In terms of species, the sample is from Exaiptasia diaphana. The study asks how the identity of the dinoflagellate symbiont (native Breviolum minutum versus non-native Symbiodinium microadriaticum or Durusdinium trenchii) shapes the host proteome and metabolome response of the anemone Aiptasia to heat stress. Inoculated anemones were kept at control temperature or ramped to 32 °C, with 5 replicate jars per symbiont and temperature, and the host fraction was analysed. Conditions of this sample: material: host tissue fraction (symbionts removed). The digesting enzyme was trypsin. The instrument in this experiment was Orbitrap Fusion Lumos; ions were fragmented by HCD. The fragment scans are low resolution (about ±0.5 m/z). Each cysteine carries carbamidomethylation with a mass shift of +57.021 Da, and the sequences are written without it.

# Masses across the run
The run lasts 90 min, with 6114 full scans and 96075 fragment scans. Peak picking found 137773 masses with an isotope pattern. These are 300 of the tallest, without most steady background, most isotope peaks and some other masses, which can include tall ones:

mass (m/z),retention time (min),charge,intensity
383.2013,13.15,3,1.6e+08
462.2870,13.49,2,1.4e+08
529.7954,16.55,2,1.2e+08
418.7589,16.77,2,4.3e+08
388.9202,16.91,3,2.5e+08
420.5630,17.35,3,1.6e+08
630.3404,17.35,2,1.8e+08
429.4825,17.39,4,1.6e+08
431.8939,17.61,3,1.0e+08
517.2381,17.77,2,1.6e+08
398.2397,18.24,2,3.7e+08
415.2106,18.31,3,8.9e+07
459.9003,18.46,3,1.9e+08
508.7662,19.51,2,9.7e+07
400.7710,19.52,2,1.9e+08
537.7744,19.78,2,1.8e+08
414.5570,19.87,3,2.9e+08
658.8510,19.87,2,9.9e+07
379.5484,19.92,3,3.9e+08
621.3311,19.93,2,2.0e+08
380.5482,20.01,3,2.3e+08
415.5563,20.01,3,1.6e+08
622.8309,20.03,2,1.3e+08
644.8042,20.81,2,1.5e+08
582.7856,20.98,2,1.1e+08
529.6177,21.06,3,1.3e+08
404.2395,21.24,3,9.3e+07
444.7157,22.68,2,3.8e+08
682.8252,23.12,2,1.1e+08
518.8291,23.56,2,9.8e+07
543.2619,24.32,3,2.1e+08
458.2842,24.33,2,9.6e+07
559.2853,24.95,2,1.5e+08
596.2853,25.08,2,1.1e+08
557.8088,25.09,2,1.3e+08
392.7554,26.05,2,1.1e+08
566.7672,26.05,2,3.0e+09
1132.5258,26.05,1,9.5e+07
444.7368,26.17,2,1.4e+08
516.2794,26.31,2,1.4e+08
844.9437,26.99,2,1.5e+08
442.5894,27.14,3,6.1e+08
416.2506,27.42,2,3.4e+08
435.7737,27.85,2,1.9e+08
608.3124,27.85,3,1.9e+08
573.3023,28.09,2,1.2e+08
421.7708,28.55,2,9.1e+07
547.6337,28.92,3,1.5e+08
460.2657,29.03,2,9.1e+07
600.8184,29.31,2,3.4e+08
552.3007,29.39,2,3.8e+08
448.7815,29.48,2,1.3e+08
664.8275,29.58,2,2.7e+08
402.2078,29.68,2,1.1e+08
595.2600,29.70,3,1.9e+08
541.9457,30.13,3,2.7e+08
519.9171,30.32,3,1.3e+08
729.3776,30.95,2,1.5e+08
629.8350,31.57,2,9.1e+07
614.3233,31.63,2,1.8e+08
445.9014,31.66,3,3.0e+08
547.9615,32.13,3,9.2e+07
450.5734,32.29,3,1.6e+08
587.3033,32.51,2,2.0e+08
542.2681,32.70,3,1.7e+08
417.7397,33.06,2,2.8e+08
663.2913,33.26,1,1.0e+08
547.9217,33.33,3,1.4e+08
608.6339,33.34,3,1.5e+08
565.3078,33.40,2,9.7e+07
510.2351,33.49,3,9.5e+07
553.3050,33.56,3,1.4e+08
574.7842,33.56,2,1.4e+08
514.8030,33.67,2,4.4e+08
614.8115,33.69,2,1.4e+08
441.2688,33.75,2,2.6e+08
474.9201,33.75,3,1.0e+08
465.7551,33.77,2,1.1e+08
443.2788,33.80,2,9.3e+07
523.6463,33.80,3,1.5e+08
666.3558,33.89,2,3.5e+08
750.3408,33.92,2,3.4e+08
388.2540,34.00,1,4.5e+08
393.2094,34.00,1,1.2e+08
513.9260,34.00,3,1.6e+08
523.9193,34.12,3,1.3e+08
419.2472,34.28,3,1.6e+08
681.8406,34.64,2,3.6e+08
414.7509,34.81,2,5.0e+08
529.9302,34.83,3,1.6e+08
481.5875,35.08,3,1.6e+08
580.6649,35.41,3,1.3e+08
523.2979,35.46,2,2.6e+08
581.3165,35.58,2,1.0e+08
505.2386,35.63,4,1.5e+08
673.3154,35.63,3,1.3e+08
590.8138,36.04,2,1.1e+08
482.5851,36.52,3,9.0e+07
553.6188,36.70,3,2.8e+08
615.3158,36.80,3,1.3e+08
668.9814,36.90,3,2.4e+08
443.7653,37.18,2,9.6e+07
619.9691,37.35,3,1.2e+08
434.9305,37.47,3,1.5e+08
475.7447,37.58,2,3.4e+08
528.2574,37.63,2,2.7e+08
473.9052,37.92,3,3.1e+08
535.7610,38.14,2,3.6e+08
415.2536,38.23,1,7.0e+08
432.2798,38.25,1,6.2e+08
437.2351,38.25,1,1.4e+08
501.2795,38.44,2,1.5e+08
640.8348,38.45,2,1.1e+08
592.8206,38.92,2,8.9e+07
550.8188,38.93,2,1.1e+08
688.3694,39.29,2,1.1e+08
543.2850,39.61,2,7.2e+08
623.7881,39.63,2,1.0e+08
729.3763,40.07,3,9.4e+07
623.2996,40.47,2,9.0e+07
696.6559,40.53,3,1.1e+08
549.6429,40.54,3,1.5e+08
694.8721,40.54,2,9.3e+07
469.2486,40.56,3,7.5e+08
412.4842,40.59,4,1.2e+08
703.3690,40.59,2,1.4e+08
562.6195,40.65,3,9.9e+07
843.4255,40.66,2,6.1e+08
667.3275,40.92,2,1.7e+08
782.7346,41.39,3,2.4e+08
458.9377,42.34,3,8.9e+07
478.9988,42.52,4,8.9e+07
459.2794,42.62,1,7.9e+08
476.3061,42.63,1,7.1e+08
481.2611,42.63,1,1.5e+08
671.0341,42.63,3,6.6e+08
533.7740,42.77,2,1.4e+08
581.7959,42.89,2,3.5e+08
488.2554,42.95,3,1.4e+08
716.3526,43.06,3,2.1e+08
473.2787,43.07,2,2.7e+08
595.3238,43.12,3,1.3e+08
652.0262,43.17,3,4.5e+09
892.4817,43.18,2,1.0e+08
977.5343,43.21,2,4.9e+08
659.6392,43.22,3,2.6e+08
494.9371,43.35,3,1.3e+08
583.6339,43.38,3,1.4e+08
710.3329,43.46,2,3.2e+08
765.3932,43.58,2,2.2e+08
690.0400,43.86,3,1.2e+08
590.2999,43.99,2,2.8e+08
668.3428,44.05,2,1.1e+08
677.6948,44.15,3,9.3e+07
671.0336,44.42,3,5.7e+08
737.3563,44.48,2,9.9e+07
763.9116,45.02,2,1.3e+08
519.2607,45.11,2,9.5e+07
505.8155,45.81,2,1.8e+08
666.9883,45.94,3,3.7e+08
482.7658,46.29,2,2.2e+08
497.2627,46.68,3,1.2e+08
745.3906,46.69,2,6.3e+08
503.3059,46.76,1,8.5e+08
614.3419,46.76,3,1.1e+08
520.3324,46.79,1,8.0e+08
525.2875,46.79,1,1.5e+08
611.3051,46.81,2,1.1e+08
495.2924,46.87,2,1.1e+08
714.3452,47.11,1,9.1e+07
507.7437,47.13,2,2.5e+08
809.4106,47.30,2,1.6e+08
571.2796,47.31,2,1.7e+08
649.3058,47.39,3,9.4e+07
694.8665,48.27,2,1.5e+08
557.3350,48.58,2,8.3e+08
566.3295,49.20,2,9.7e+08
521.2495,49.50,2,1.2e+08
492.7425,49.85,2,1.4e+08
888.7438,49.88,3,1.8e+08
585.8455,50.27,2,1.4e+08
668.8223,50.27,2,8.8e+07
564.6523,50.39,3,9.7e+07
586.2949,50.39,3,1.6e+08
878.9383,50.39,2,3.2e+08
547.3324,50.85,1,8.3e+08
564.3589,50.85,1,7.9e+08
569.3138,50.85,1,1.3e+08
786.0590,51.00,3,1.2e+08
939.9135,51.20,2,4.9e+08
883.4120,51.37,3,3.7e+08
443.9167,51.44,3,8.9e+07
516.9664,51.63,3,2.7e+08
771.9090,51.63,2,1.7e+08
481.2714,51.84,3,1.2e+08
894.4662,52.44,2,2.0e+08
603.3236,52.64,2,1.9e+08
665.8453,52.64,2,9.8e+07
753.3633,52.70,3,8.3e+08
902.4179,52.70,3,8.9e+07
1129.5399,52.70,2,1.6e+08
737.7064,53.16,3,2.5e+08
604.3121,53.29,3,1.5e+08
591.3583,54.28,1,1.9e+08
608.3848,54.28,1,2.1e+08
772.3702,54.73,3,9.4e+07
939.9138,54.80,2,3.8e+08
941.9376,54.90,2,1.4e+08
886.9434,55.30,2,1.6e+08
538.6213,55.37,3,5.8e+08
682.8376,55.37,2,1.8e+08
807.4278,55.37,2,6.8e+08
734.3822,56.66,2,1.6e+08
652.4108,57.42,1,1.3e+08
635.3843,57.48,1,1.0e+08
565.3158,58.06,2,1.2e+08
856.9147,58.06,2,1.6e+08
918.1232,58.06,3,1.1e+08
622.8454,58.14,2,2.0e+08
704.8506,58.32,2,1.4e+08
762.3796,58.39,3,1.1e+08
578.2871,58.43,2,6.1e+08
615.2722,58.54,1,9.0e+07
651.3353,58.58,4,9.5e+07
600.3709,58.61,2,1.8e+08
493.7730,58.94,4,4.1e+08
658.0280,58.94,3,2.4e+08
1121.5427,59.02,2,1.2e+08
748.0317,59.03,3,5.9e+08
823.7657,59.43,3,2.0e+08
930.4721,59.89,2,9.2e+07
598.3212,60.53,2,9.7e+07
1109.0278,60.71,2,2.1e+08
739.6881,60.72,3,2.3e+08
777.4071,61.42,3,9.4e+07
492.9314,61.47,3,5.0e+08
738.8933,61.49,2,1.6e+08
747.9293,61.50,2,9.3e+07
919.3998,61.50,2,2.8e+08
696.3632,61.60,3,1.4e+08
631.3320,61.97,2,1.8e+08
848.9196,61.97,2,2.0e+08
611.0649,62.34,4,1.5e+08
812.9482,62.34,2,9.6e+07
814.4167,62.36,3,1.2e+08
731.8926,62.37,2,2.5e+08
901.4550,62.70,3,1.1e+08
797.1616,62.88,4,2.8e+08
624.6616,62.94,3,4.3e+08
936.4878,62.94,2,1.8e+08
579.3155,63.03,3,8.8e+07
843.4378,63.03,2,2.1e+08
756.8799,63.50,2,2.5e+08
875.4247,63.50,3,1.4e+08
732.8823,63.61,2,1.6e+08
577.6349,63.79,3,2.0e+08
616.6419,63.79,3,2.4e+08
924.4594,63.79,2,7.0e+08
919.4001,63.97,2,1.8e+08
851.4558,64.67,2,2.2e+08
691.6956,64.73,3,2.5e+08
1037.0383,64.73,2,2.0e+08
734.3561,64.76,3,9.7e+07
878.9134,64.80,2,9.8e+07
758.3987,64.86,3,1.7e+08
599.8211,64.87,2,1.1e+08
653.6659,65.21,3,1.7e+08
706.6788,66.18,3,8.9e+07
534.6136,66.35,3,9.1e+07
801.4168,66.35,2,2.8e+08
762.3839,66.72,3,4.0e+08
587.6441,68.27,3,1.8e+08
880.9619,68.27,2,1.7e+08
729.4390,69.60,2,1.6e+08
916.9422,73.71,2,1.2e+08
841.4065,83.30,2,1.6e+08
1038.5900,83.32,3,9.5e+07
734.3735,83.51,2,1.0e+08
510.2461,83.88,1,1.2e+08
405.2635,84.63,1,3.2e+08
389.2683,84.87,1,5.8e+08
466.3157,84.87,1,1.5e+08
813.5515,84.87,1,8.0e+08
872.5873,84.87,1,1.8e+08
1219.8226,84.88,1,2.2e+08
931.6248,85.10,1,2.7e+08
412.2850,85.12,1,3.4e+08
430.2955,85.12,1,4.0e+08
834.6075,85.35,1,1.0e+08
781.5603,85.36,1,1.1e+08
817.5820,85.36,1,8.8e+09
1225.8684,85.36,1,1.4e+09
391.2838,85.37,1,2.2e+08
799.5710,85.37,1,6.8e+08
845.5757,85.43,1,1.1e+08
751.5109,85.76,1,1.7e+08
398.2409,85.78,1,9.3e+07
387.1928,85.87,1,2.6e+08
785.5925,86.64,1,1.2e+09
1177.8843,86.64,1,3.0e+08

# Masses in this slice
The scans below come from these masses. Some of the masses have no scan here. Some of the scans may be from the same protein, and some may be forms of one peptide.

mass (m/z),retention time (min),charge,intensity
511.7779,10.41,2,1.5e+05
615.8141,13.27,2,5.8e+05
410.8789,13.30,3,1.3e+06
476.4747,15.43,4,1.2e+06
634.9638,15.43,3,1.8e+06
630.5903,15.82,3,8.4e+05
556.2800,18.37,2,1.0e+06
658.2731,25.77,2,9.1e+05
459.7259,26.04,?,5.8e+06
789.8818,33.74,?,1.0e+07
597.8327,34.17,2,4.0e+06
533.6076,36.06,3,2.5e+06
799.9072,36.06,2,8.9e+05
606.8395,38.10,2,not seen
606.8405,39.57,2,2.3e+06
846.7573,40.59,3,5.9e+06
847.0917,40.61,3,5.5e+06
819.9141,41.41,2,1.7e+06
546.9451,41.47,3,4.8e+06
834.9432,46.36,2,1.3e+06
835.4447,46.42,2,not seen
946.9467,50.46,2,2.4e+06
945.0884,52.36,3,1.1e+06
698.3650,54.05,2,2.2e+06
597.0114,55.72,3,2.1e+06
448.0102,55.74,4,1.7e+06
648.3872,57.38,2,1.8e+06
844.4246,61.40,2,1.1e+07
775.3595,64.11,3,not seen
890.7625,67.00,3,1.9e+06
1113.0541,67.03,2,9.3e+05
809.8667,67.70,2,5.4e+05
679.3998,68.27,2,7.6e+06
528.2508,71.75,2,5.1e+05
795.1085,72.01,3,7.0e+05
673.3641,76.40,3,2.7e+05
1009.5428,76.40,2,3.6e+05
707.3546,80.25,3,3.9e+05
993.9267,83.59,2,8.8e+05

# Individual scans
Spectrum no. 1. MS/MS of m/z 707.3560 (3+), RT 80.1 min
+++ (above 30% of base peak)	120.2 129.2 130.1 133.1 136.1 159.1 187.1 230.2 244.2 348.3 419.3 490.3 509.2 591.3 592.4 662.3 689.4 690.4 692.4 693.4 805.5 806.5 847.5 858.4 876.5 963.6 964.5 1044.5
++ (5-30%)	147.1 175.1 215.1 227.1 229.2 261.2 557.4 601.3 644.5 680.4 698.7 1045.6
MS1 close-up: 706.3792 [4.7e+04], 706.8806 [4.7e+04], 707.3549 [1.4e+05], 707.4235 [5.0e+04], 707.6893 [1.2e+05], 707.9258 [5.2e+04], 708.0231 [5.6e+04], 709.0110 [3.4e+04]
Peptide call: DNEELKEWISALTTAASGGK (very strong)
Peak assignments: 129.2 y1-H2O, 147.1 y1, 159.1 W immonium, 230.2 b2, 261.2 y3, 348.3 y4, 419.3 y5, 490.3 y6, 591.3 y7, 592.4 y7 isotope, 601.3 b5, 692.4 y8, 693.4 y8 isotope, 805.5 y9, 806.5 y9 isotope, 858.4 b7, 876.5 y10, 963.6 y11, 964.5 y11 isotope, 1044.5 b8, 1045.6 b8 isotope

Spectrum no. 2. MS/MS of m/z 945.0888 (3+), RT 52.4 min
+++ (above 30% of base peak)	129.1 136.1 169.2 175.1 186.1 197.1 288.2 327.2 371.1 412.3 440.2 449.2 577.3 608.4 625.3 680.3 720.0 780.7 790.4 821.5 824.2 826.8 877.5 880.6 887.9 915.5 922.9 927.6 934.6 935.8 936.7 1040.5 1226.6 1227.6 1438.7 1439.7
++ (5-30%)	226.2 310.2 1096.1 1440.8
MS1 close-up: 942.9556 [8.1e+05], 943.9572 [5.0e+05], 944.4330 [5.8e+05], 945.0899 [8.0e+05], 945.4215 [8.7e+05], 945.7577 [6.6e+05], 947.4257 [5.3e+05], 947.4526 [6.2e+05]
Peptide call: ANPNDIPVIAECTPDGEYSNVQCNR (very strong)
Peak assignments: 136.1 Y immonium, 169.2 b2-NH3, 175.1 y1, 186.1 b2, 449.2 y3, 577.3 y4, 625.3 b6, 720.0 y12^2+, 790.4 y6, 821.5 b8, 824.2 b16-H2O^2+, 877.5 y7, 934.6 b9, 1040.5 y8, 1096.1 y19-H2O^2+, 1226.6 y10, 1227.6 y10 isotope, 1438.7 y12, 1439.7 y12 isotope

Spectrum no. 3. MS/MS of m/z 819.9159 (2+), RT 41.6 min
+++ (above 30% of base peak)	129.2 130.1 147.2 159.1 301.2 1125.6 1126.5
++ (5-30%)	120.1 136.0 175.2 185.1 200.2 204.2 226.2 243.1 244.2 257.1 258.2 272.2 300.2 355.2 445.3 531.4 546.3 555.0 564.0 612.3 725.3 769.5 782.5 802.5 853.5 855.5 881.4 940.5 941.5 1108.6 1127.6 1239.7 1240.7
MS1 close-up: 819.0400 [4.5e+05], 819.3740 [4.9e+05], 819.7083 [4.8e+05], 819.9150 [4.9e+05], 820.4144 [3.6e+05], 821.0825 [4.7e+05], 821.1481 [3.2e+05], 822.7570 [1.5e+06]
Peptide call: SSNADHLGASWLVPGK (very strong)
Peak assignments: 129.2 y1-H2O, 147.2 y1 or a2, 159.1 W immonium, 175.2 b2, 204.2 y2, 272.2 b3-NH3, 301.2 y3, 564.0 b11^2+, 612.3 b6, 725.3 b7, 769.5 y7-NH3, 782.5 b8, 853.5 b9, 940.5 b10, 1108.6 b11-H2O, 1126.5 b11, 1127.6 b11 isotope, 1239.7 b12, 1240.7 b12 isotope

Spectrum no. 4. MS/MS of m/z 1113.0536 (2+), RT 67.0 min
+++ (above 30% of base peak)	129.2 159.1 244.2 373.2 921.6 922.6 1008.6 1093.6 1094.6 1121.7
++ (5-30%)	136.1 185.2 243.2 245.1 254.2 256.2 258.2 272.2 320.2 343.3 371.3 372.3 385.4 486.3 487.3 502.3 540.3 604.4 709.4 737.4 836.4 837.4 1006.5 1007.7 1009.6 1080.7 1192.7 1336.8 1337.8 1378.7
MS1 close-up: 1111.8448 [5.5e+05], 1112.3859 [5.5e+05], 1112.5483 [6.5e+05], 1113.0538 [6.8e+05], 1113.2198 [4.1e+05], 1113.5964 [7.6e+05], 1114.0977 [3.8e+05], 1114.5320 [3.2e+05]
Peptide call: DAWIFGGVDAVSGTTATTEVAR with an M+1 precursor (strong)
Peak assignments: 373.2 b3, 486.3 b4, 1006.5 y10, 1007.7 y10 isotope, 1093.6 y11, 1094.6 y11 isotope, 1192.7 y12, 1378.7 y14

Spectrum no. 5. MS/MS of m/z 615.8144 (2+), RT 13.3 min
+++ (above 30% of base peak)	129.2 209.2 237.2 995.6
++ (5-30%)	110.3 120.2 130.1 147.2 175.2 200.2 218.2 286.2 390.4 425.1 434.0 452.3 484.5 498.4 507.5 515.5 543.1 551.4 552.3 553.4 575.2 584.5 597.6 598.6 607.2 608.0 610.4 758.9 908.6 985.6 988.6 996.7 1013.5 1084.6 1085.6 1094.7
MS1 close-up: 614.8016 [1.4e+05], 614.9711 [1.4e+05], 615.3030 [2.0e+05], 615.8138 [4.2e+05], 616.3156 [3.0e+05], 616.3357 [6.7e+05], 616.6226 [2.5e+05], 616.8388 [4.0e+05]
Peptide call: ERHELNSFAK (very strong)
Peak assignments: 110.3 H immonium, 120.2 F immonium, 129.2 y1-H2O, 147.2 y1, 200.2 y2-H2O, 218.2 y2, 286.2 b2, 390.4 b6^2+, 434.0 b7^2+, 452.3 y4, 551.4 y9^2+, 552.3 b4, 985.6 a8, 995.6 b8-H2O, 996.7 b8-H2O isotope, 1013.5 b8

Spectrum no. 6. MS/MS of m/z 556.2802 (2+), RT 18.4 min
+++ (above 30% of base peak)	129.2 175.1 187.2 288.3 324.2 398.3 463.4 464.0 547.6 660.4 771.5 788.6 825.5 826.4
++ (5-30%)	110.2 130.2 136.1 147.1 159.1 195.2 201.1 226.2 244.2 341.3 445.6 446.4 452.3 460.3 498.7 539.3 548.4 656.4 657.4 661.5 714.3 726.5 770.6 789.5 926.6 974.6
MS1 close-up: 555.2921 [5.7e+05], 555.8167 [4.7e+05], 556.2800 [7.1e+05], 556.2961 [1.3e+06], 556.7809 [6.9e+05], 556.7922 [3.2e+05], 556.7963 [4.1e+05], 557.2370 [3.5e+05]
Peptide call: HGGSFIDGPPK (very strong)
Peak assignments: 129.2 y1-H2O, 147.1 y1, 195.2 b2, 226.2 y2-H2O, 244.2 y2, 324.2 y3-NH3, 341.3 y3, 398.3 y4, 547.6 parent-H2O^2+, 714.3 b7, 771.5 b8, 974.6 y10

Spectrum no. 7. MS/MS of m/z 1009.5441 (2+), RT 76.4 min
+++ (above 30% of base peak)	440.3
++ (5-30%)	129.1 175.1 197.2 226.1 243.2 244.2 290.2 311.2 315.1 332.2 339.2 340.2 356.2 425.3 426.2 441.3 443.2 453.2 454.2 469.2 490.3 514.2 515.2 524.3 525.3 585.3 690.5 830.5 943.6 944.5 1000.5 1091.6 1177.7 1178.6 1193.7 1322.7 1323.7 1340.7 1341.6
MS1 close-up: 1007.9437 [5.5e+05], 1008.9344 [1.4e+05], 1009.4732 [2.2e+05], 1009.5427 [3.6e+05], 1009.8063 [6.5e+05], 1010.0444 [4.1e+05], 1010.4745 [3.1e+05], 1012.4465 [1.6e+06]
Peptide call: QNIINLEFDQLSLTLEK (strong)
Peak assignments: 129.1 y1-H2O, 226.1 b2-NH3, 243.2 b2, 339.2 b3-NH3, 356.2 b3, 469.2 b4, 490.3 y4, 690.5 y6, 1000.5 parent-H2O^2+, 1193.7 y10, 1322.7 y11, 1323.7 y11 isotope

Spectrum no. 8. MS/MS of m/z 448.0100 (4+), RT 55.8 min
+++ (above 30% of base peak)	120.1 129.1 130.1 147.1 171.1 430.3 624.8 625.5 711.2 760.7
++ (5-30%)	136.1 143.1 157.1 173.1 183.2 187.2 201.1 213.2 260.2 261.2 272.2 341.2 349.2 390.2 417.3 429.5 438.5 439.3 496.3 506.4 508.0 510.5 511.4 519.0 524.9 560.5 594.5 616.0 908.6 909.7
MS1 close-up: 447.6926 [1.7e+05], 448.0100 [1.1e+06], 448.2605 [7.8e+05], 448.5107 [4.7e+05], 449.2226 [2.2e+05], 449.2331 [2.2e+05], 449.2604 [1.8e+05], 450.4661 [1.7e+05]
Peptide call: LGVVGDPDKGLLDHILK (very strong)
Peak assignments: 129.1 y1-H2O, 143.1 a2, 147.1 y1, 171.1 b2, 187.2 y3^2+, 260.2 y2, 510.5 y4 or y9-NH3^2+, 519.0 y9^2+, 616.0 y11-H2O^2+, 624.8 y11^2+, 711.2 y13^2+, 760.7 y14^2+, 908.6 y8

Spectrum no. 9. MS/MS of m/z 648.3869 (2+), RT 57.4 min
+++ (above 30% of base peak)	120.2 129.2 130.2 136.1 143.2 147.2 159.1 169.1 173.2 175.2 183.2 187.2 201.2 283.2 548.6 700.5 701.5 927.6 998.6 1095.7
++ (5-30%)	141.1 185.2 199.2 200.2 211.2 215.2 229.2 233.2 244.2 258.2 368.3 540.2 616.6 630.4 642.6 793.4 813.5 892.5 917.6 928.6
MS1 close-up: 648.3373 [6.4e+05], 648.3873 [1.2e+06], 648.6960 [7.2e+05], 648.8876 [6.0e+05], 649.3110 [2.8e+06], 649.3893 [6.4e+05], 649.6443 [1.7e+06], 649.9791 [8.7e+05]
Peptide call: SLPANIGGLVNLK (very strong)
Peak assignments: 129.2 y1-H2O, 147.2 y1, 173.2 a2, 183.2 b2-H2O, 201.2 b2, 548.6 y11^2+, 700.5 y7, 701.5 y7 isotope, 813.5 y8, 927.6 y9, 928.6 y9 isotope, 998.6 y10, 1095.7 y11

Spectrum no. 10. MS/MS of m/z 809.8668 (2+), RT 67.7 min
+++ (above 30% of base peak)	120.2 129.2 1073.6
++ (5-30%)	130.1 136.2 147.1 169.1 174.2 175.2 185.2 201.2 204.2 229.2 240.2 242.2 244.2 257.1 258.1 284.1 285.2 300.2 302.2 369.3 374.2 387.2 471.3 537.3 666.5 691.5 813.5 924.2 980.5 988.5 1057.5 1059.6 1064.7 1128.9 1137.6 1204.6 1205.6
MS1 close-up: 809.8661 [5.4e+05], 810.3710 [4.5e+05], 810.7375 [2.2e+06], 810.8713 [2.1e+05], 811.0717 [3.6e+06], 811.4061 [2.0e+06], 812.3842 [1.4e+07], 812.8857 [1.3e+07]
Peptide call: EGDIFDEFEYGIGK (very strong)
Peak assignments: 120.2 F immonium, 129.2 y1-H2O, 136.2 Y immonium, 147.1 y1, 169.1 b2-H2O, 204.2 y2, 284.1 b3-H2O, 300.2 y3-NH3, 302.2 b3, 374.2 y4, 387.2 a4, 537.3 y5, 666.5 y6, 813.5 y7, 1057.5 y9, 1204.6 y10, 1205.6 y10 isotope

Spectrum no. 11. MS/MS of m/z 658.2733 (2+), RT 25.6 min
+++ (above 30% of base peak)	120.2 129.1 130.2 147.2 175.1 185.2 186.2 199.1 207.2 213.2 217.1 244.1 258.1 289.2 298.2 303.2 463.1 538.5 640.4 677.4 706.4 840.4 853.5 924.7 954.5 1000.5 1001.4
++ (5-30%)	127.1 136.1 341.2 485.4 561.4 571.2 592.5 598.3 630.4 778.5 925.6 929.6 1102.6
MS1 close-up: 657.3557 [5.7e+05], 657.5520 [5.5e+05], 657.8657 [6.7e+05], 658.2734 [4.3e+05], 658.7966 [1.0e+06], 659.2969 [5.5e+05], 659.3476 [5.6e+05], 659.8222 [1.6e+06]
Peptide call: DTVCYCVDQR (very strong)
Peak assignments: 136.1 Y immonium, 175.1 y1, 199.1 b2-H2O, 217.1 b2, 298.2 b3-H2O, 303.2 y2, 677.4 y5, 840.4 y6, 1000.5 y7, 1001.4 y7 isotope

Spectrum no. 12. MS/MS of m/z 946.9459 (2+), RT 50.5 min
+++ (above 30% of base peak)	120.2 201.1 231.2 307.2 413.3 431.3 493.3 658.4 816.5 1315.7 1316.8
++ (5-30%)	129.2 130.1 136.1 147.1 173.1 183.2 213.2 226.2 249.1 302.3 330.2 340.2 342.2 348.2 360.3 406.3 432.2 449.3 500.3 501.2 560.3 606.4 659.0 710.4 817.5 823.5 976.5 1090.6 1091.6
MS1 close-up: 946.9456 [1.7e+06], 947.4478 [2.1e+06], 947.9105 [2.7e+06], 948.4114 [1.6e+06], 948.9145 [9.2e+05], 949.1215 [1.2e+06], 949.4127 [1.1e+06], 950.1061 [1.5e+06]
Peptide call: EAFTEPQNCPILSVCK (very strong)
Peak assignments: 120.2 F immonium, 129.2 y1-H2O, 147.1 y1, 173.1 a2, 183.2 b2-H2O, 201.1 b2, 307.2 y2, 330.2 b3-H2O, 348.2 b3, 406.3 y3, 431.3 b4-H2O, 432.2 b4-H2O isotope, 449.3 b4, 493.3 y4, 560.3 b5-H2O, 606.4 y5, 658.4 y11^2+, 816.5 y7, 817.5 y7 isotope, 976.5 y8, 1090.6 y9, 1091.6 y9 isotope, 1315.7 y11, 1316.8 y11 isotope

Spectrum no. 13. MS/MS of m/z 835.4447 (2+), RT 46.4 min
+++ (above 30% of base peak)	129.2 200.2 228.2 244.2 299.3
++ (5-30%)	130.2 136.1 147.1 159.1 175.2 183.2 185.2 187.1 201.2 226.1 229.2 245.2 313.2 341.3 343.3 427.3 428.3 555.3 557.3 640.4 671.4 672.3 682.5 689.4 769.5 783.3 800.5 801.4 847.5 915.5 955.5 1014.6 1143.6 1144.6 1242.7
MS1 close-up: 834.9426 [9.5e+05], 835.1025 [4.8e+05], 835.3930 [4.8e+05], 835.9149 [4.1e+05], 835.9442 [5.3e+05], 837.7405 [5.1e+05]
Peptide call: NIAQVEVDGGETIVPK with an M+1 precursor (very strong)
Peak assignments: 129.2 y1-H2O, 147.1 y1, 200.2 a2, 226.1 y2-H2O, 228.2 b2, 244.2 y2, 299.3 b3, 343.3 y3, 427.3 b4, 557.3 y5, 800.5 y8, 915.5 y9, 955.5 a10, 1014.6 y10, 1143.6 y11, 1144.6 y11 isotope, 1242.7 y12

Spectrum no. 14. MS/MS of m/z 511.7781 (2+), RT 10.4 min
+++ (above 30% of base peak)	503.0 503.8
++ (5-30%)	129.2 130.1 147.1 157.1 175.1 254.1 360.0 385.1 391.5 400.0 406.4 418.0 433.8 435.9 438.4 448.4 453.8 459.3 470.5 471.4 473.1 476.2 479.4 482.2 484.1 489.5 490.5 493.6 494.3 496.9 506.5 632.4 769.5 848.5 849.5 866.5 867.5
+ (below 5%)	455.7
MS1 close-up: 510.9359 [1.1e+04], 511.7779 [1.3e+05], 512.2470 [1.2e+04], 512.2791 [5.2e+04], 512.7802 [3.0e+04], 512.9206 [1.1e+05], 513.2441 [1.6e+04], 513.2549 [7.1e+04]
Peptide call: RPHIAGSER (very strong)
Peak assignments: 129.2 a1, 157.1 y1-H2O, 175.1 y1, 254.1 b2, 433.8 y8^2+, 448.4 y4, 503.0 parent-H2O^2+, 769.5 y7, 848.5 b8, 866.5 y8, 867.5 y8 isotope

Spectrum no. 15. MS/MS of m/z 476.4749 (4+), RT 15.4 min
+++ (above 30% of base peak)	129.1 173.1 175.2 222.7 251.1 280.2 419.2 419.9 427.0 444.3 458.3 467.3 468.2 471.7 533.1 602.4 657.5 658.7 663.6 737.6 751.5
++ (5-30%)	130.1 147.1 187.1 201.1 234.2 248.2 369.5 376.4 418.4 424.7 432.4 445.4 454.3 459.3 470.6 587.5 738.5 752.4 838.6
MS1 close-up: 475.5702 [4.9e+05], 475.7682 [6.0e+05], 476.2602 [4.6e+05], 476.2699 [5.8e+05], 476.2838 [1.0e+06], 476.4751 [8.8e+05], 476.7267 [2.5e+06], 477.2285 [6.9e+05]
Peptide call: SCNSECTLVHRPVESK (very strong)
Peak assignments: 129.1 y1-H2O, 147.1 y1, 234.2 y2, 248.2 b2, 280.2 y5^2+, 427.0 y7^2+, 533.1 y9^2+, 663.6 y11^2+

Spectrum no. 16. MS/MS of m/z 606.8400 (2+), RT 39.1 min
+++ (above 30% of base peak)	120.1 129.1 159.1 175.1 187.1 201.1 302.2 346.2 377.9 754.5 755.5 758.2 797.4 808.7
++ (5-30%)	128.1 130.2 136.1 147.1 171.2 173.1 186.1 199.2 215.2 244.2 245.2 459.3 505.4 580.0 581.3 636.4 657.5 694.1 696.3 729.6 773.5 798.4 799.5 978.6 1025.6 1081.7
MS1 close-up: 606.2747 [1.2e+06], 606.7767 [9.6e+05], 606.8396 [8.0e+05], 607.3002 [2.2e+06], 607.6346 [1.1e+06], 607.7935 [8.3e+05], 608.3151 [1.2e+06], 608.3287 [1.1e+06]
Peptide call: TPFLPPTGVQR (very strong)
Peak assignments: 120.1 F immonium, 171.2 a2, 175.1 y1, 199.2 b2, 346.2 b3, 377.9 y7^2+, 459.3 y4 or b4, 657.5 y6, 754.5 y7, 755.5 y7 isotope

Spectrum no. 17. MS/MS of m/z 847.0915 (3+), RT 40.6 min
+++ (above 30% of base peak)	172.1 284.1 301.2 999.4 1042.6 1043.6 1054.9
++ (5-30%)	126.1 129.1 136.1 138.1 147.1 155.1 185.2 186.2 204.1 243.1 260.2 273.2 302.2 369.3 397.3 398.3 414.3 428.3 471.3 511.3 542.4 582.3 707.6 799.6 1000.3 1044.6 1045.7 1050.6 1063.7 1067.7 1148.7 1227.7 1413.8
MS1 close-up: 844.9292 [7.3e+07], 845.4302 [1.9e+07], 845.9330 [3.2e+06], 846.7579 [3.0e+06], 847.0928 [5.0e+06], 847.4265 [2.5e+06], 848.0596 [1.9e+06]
Peptide call: GNEIQGTQLAIADGKPQCDNPALK with an M+1 precursor (very strong)
Peak assignments: 129.1 y1-H2O, 147.1 y1, 155.1 b2-NH3, 172.1 b2, 260.2 y2, 273.2 a3, 284.1 b3-NH3, 301.2 b3, 397.3 b4-NH3, 414.3 b4, 428.3 y4, 542.4 y5, 582.3 b6-NH3, 707.6 y13^2+, 799.6 y15^2+, 999.4 y19^2+ or b19^2+, 1042.6 y9, 1043.6 y9 isotope, 1227.7 y11, 1413.8 y13

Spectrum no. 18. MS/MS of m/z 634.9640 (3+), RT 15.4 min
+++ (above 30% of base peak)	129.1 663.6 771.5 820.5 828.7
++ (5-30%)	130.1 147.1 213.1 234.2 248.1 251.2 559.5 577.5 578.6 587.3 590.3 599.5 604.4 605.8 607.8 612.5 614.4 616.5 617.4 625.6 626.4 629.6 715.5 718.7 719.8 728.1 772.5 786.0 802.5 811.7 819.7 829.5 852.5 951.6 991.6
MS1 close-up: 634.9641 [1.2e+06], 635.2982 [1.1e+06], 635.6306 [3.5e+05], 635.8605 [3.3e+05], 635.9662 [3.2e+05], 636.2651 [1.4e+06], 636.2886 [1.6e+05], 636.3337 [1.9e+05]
The same neutral mass as scan 15, in a different charge state and at about the same time. Recurring here: that scan's b2, y1, y2 and y11^2+.
Peptide call: SCNSECTLVHRPVESK (very strong)
Peak assignments: 129.1 y1-H2O, 147.1 y1, 234.2 y2, 248.1 b2, 559.5 y5, 663.6 y11^2+, 715.5 y6, 728.1 y12^2+, 771.5 y13^2+, 828.7 y14^2+, 852.5 y7, 951.6 y8

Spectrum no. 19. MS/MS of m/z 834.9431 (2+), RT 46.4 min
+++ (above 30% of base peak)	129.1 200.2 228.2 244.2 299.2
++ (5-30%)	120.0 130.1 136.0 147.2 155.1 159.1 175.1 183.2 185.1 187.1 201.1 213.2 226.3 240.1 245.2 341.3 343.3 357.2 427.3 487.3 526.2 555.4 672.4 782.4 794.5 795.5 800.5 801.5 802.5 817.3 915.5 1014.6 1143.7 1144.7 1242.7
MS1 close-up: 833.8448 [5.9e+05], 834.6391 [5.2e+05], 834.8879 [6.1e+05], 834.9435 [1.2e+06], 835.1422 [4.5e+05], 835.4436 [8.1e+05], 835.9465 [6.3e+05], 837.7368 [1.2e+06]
Peptide call: NIAQVEVDGGETIVPK (very strong)
Peak assignments: 129.1 y1-H2O, 147.2 y1, 200.2 a2, 226.3 y2-H2O, 228.2 b2, 244.2 y2, 299.2 b3, 343.3 y3, 427.3 b4, 526.2 b5, 800.5 y8, 915.5 y9, 1014.6 y10, 1143.7 y11, 1144.7 y11 isotope, 1242.7 y12

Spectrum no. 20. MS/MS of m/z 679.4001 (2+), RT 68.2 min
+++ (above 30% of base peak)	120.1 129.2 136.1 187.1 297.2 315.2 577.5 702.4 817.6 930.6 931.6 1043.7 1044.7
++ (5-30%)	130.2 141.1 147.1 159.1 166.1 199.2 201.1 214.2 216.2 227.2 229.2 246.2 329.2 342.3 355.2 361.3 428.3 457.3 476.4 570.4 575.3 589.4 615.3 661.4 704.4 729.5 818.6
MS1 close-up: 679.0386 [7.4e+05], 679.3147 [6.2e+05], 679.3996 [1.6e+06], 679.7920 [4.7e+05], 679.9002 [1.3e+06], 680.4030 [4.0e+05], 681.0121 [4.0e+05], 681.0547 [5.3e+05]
Peptide call: VSQIIDLLDLTK (very strong)
Peak assignments: 129.2 y1-H2O, 147.1 y1, 159.1 a2, 187.1 b2, 297.2 b3-H2O, 315.2 b3, 361.3 y3, 428.3 b4, 476.4 y4, 589.4 y5, 702.4 y6, 817.6 y7, 818.6 y7 isotope, 930.6 y8, 931.6 y8 isotope, 1043.7 y9, 1044.7 y9 isotope

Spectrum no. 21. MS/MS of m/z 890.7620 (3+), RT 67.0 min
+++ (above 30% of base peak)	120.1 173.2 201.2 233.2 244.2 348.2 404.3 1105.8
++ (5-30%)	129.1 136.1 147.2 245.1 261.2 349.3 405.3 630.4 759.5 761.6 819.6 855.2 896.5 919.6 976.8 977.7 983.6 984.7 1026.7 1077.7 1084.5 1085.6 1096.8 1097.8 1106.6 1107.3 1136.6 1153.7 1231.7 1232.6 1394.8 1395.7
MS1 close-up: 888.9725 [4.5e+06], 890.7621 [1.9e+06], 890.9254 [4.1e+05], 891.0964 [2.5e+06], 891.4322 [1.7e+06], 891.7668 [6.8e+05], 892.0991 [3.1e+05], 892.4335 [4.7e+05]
Peptide call: TVFLGTVDEADQYFTSHELLCPK (very strong)
Peak assignments: 120.1 F immonium, 129.1 y1-H2O, 136.1 Y immonium, 147.2 y1, 173.2 a2, 201.2 b2, 244.2 y2, 348.2 b3, 404.3 y3, 630.4 y5, 759.5 y6, 819.6 y13^2+, 855.2 y14^2+, 896.5 y7, 919.6 y15^2+, 976.8 y16^2+, 983.6 y8, 984.7 y8 isotope, 1026.7 y17^2+, 1077.7 b19^2+, 1084.5 y9, 1085.6 y9 isotope, 1096.8 y19-H2O^2+, 1105.8 y19^2+, 1231.7 y10, 1232.6 y10 isotope, 1394.8 y11, 1395.7 y11 isotope

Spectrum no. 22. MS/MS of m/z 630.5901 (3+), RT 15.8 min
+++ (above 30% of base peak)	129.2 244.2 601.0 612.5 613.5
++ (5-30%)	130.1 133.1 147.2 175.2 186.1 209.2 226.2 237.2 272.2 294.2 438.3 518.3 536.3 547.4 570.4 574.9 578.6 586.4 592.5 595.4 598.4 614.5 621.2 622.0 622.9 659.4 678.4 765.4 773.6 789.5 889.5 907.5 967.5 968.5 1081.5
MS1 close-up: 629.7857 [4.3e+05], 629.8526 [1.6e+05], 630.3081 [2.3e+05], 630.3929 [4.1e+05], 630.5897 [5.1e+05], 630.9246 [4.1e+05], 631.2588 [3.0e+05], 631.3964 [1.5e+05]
Peptide call: ENTEVHVDCQCNCPK (very strong)
Peak assignments: 129.2 y1-H2O, 147.2 y1, 226.2 b2-H2O or y2-H2O, 244.2 b2 or y2, 518.3 y4, 659.4 y10^2+, 678.4 y5, 773.6 y12^2+, 907.5 b8-NH3, 1081.5 y8

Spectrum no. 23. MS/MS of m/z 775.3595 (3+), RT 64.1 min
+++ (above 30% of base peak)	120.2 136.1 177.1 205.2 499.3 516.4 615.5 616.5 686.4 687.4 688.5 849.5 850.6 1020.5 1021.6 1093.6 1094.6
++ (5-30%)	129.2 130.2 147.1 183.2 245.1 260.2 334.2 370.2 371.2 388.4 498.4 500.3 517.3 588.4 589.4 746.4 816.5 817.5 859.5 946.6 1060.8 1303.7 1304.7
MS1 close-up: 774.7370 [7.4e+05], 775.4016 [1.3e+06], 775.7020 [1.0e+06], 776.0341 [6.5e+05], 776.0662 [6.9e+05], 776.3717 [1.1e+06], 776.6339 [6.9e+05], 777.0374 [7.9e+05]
Peptide call: DAENDDM[+15.9949]LTPIDYAQLDQIK (moderate)
Peak assignments: 129.2 y1-H2O, 136.1 Y immonium, 147.1 y1, 260.2 y2, 370.2 y3-H2O, 371.2 y3-NH3, 388.4 y3, 746.4 b13-H2O^2+, 1021.6 b9, 1060.8 y18-H2O^2+, 1093.6 y9, 1303.7 y11

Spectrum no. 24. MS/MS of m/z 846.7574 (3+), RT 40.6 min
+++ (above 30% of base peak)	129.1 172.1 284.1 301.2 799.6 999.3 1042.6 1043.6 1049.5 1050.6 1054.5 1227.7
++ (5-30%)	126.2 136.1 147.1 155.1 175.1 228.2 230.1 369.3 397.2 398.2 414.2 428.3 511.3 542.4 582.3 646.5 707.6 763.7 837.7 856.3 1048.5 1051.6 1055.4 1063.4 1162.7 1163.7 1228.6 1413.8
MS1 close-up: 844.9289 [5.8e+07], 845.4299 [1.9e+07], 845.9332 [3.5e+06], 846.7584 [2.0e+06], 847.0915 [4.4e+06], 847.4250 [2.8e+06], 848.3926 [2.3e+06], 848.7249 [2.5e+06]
Peptide call: GNEIQGTQLAIADGKPQCDNPALK (very strong)
Peak assignments: 129.1 y1-H2O, 147.1 y1, 155.1 b2-NH3, 172.1 b2, 284.1 b3-NH3, 301.2 b3, 397.2 b4-NH3, 414.2 b4, 428.3 y4, 542.4 y5, 582.3 b6-NH3, 707.6 y13^2+, 763.7 y14^2+, 799.6 y15^2+, 856.3 y16^2+, 999.3 y19^2+ or b19^2+, 1042.6 y9, 1043.6 y9 isotope, 1063.4 y20^2+, 1227.7 y11, 1228.6 y11 isotope, 1413.8 y13

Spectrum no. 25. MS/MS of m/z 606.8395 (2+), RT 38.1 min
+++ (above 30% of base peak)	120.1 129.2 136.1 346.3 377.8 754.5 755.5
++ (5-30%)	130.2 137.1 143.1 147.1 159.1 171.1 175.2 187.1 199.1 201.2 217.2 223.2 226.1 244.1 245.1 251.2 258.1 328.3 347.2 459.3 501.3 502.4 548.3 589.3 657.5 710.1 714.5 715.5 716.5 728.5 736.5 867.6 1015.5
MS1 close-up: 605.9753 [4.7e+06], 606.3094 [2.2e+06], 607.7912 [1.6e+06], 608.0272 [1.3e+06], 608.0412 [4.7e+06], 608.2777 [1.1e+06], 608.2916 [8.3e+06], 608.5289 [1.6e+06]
The same precursor as scan 16. Recurring here: scan 16's b2, b3, y1, y6, y7 and y7^2+.
Peptide call: TPFLPPTGVQR (very strong)
Peak assignments: 120.1 F immonium, 171.1 a2, 175.2 y1, 199.1 b2, 328.3 b3-H2O, 346.3 b3, 377.8 y7^2+, 459.3 y4 or b4, 657.5 y6, 736.5 b7-H2O or y7-H2O, 754.5 y7, 755.5 y7 isotope, 867.6 y8

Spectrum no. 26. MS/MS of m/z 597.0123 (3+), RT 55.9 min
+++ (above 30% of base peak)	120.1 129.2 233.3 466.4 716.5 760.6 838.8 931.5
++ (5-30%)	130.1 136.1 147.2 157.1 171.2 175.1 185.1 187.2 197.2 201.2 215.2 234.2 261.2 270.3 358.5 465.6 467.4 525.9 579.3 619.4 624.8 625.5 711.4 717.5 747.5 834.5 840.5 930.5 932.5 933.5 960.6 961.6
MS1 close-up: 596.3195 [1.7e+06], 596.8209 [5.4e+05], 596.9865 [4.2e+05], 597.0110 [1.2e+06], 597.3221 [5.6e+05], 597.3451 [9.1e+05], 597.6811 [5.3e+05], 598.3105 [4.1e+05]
Same neutral mass as scan 8, in a different charge state and at about the same time. Shared peaks include scan 8's b2, y1, y3^2+, y11^2+, y13^2+ and y14^2+.
Peptide call: LGVVGDPDKGLLDHILK (very strong)
Peak assignments: 129.2 y1-H2O, 147.2 y1, 171.2 b2, 187.2 y3^2+, 270.3 b3, 624.8 y11^2+, 625.5 y5, 711.4 y13^2+, 760.6 y14^2+, 834.5 y7-NH3, 838.8 y16^2+

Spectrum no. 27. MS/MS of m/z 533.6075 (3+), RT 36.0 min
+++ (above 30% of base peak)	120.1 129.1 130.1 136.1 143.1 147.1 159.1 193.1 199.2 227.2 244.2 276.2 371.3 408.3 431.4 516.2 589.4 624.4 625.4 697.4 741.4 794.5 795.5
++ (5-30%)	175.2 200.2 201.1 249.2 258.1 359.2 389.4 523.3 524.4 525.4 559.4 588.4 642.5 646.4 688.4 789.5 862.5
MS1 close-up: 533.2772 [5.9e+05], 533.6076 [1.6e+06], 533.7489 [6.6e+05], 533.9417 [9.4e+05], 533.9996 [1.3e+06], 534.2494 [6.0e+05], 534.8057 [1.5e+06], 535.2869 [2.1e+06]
Peptide call: AKDILTYGITDTCK (very strong)
Peak assignments: 136.1 Y immonium, 147.1 y1, 408.3 y3, 523.3 y4, 624.4 y5, 625.4 y5 isotope, 642.5 b6, 794.5 y7, 795.5 y7 isotope, 862.5 b8

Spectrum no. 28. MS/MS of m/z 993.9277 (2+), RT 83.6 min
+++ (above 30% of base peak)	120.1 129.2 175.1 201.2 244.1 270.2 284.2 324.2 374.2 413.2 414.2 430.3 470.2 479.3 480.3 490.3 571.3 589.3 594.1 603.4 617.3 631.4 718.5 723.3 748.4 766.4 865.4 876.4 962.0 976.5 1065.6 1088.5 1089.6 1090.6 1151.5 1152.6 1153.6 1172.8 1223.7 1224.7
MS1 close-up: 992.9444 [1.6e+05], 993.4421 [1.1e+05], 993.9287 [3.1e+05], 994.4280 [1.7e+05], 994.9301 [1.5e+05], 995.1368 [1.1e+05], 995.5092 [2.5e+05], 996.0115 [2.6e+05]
Peptide call: [-17.0265]-QEDGGFM[+15.9949]ASSLFDLWER (very strong)
Peak assignments: 120.1 F immonium, 175.1 y1, 413.2 b4, 470.2 b5, 490.3 y3, 589.3 a6, 603.4 y4, 617.3 b6, 718.5 y5, 865.4 y6, 1065.6 y8, 1152.6 y9, 1153.6 y9 isotope, 1223.7 y10

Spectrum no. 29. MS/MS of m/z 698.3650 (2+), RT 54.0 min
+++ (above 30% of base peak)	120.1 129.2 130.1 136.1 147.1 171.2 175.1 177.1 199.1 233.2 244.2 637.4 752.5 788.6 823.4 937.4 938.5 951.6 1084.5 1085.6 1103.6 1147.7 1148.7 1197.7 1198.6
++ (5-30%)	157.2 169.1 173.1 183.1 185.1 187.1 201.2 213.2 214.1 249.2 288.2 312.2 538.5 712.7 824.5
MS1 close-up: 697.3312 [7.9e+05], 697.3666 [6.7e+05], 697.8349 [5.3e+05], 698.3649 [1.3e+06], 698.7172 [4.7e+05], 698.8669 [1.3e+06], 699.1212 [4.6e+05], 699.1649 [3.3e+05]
Peptide call: VVLFNADGEYLR (very strong)
Peak assignments: 120.1 F immonium, 136.1 Y immonium, 157.2 y1-H2O, 171.2 a2, 175.1 y1, 199.1 b2, 288.2 y2, 312.2 b3, 637.4 y5, 752.5 y6, 823.4 y7, 824.5 y7 isotope, 937.4 y8, 938.5 y8 isotope, 1084.5 y9, 1085.6 y9 isotope, 1197.7 y10, 1198.6 y10 isotope

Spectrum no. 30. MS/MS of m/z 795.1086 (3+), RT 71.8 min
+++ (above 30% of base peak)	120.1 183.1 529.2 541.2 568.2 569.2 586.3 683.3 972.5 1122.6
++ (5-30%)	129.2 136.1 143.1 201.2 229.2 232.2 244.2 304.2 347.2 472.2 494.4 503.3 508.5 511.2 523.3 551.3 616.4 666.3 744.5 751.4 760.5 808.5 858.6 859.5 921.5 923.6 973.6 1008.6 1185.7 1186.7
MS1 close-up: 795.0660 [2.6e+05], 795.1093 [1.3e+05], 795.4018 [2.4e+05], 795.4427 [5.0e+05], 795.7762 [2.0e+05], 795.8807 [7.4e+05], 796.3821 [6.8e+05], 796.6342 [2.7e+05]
Peptide call: AVWEKPIVFDILNNGAITNLR (strong)
Peak assignments: 120.1 F immonium, 143.1 a2, 503.3 y4, 616.4 y5, 744.5 y7, 858.6 y8, 923.6 b8, 972.5 y9, 973.6 y9 isotope, 1185.7 b10, 1186.7 b10 isotope

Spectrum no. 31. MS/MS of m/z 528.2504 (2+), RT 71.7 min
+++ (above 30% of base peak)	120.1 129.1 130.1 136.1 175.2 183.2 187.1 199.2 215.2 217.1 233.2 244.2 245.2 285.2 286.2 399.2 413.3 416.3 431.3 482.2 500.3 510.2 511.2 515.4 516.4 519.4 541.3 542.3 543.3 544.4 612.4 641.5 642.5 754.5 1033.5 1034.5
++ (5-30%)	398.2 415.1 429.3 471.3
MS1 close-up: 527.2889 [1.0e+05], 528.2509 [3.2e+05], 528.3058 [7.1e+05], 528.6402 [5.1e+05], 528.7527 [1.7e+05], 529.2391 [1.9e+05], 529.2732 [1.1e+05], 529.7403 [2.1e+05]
Peptide call: KDGGSICYR (very weak); or WDLPYM[+15.9949]SK (very weak)
Peak assignments, assuming the first: 136.1 Y immonium, 175.2 y1, 244.2 b2, 519.4 parent-H2O^2+

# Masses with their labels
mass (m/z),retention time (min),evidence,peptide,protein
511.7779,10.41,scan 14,RPHIAGSER,Glutamate carboxypeptidase 2 (A0A913XHU1)
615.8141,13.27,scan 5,ERHELNSFAK,Vitellogenin (A0A913YHD6)
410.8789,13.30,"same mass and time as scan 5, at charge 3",ERHELNSFAK,Vitellogenin (A0A913YHD6)
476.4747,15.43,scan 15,SCNSECTLVHRPVESK,Vitellogenin (A0A913YHD6)
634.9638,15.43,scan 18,SCNSECTLVHRPVESK,Vitellogenin (A0A913YHD6)
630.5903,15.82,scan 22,ENTEVHVDCQCNCPK,Vitellogenin (A0A913YHD6)
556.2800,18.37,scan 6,HGGSFIDGPPK,Vitellogenin (A0A913YHD6)
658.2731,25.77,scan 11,DTVCYCVDQR,Thyroglobulin type-1 domain-containing protein (A0A913YJ45)
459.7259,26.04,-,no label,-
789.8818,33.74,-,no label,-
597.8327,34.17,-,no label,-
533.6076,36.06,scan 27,AKDILTYGITDTCK,Vitellogenin (A0A913YHD6)
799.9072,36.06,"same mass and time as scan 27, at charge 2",AKDILTYGITDTCK,Vitellogenin (A0A913YHD6)
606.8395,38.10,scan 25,TPFLPPTGVQR,Glutamate carboxypeptidase 2 (A0A913XHU1)
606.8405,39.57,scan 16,TPFLPPTGVQR,Glutamate carboxypeptidase 2 (A0A913XHU1)
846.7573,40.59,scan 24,GNEIQGTQLAIADGKPQCDNPALK,Thyroglobulin type-1 domain-containing protein (A0A913YJ45)
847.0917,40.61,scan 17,GNEIQGTQLAIADGKPQCDNPALK with an M+1 precursor,Thyroglobulin type-1 domain-containing protein (A0A913YJ45)
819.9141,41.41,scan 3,SSNADHLGASWLVPGK,Vitellogenin (A0A913YHD6)
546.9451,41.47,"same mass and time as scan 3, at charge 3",SSNADHLGASWLVPGK,Vitellogenin (A0A913YHD6)
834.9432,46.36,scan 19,NIAQVEVDGGETIVPK,ABC transporter domain-containing protein (A0A913XAU3)
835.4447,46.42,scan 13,NIAQVEVDGGETIVPK with an M+1 precursor,ABC transporter domain-containing protein (A0A913XAU3)
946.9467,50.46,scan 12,EAFTEPQNCPILSVCK,ABC transporter domain-containing protein (A0A913XAU3)
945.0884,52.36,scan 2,ANPNDIPVIAECTPDGEYSNVQCNR,Thyroglobulin type-1 domain-containing protein (A0A913YJ45)
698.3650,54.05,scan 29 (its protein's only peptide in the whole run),VVLFNADGEYLR,Uncharacterized protein (A0A913X028) (rests on one peptide)
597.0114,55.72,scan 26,LGVVGDPDKGLLDHILK,Vitellogenin (A0A913YHD6)
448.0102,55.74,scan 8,LGVVGDPDKGLLDHILK,Vitellogenin (A0A913YHD6)
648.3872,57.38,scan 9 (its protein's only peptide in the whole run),SLPANIGGLVNLK,Leucine-rich repeat-containing protein 57 (A0A913XCF7) (rests on one peptide)
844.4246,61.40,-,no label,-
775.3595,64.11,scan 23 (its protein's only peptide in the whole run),DAENDDM[+15.9949]LTPIDYAQLDQIK (uncertain),"Uncharacterized protein (A0A913XEA6), if the peptide is right (rests on one peptide)"
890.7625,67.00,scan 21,TVFLGTVDEADQYFTSHELLCPK,ABC transporter domain-containing protein (A0A913XAU3)
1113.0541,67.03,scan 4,DAWIFGGVDAVSGTTATTEVAR with an M+1 precursor,Glutamate carboxypeptidase 2 (A0A913XHU1)
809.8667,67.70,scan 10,EGDIFDEFEYGIGK,PH domain-containing protein (A0A913X0X2)
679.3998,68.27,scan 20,VSQIIDLLDLTK,ABC transporter domain-containing protein (A0A913XAU3)
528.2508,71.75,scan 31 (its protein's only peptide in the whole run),KDGGSICYR (only a guess),"FERM domain-containing protein (A0A913X6X0), if the peptide is right (rests on one peptide)"
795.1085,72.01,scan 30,AVWEKPIVFDILNNGAITNLR,Vitellogenin (A0A913YHD6)
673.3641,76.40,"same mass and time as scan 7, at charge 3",QNIINLEFDQLSLTLEK,ABC transporter domain-containing protein (A0A913XAU3)
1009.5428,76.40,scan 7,QNIINLEFDQLSLTLEK,ABC transporter domain-containing protein (A0A913XAU3)
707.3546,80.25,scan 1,DNEELKEWISALTTAASGGK,PH domain-containing protein (A0A913X0X2)
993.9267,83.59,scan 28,[-17.0265]-QEDGGFM[+15.9949]ASSLFDLWER,ABC transporter domain-containing protein (A0A913XAU3)

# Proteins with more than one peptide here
- Scans 1 and 10: 2 peptides of PH domain-containing protein (A0A913X0X2). These scans cover residues 4-17 and 257-276 of its 1038 residues.
- Scans 2, 11, 17 and 24: 3 peptides of Thyroglobulin type-1 domain-containing protein (A0A913YJ45). These scans cover residues 235-259 and 609-642 of its 837 residues.
- Scans 3, 5, 6, 8, 15, 18, 22, 26, 27 and 30: 8 peptides of Vitellogenin (A0A913YHD6). These scans cover residues 142-162, 302-311, 470-486, 1138-1148, 1487-1500, 1654-1685 and 1756-1770 of its 1771 residues.
- Scans 4, 14, 16 and 25: 3 peptides of Glutamate carboxypeptidase 2 (A0A913XHU1). These scans cover residues 90-98, 257-267 and 386-407 of its 751 residues.
- Scans 7, 12, 13, 19, 20, 21 and 28: 6 peptides of ABC transporter domain-containing protein (A0A913XAU3). These scans cover residues 193-208, 275-307, 413-424, 518-540 and 559-575 of its 874 residues.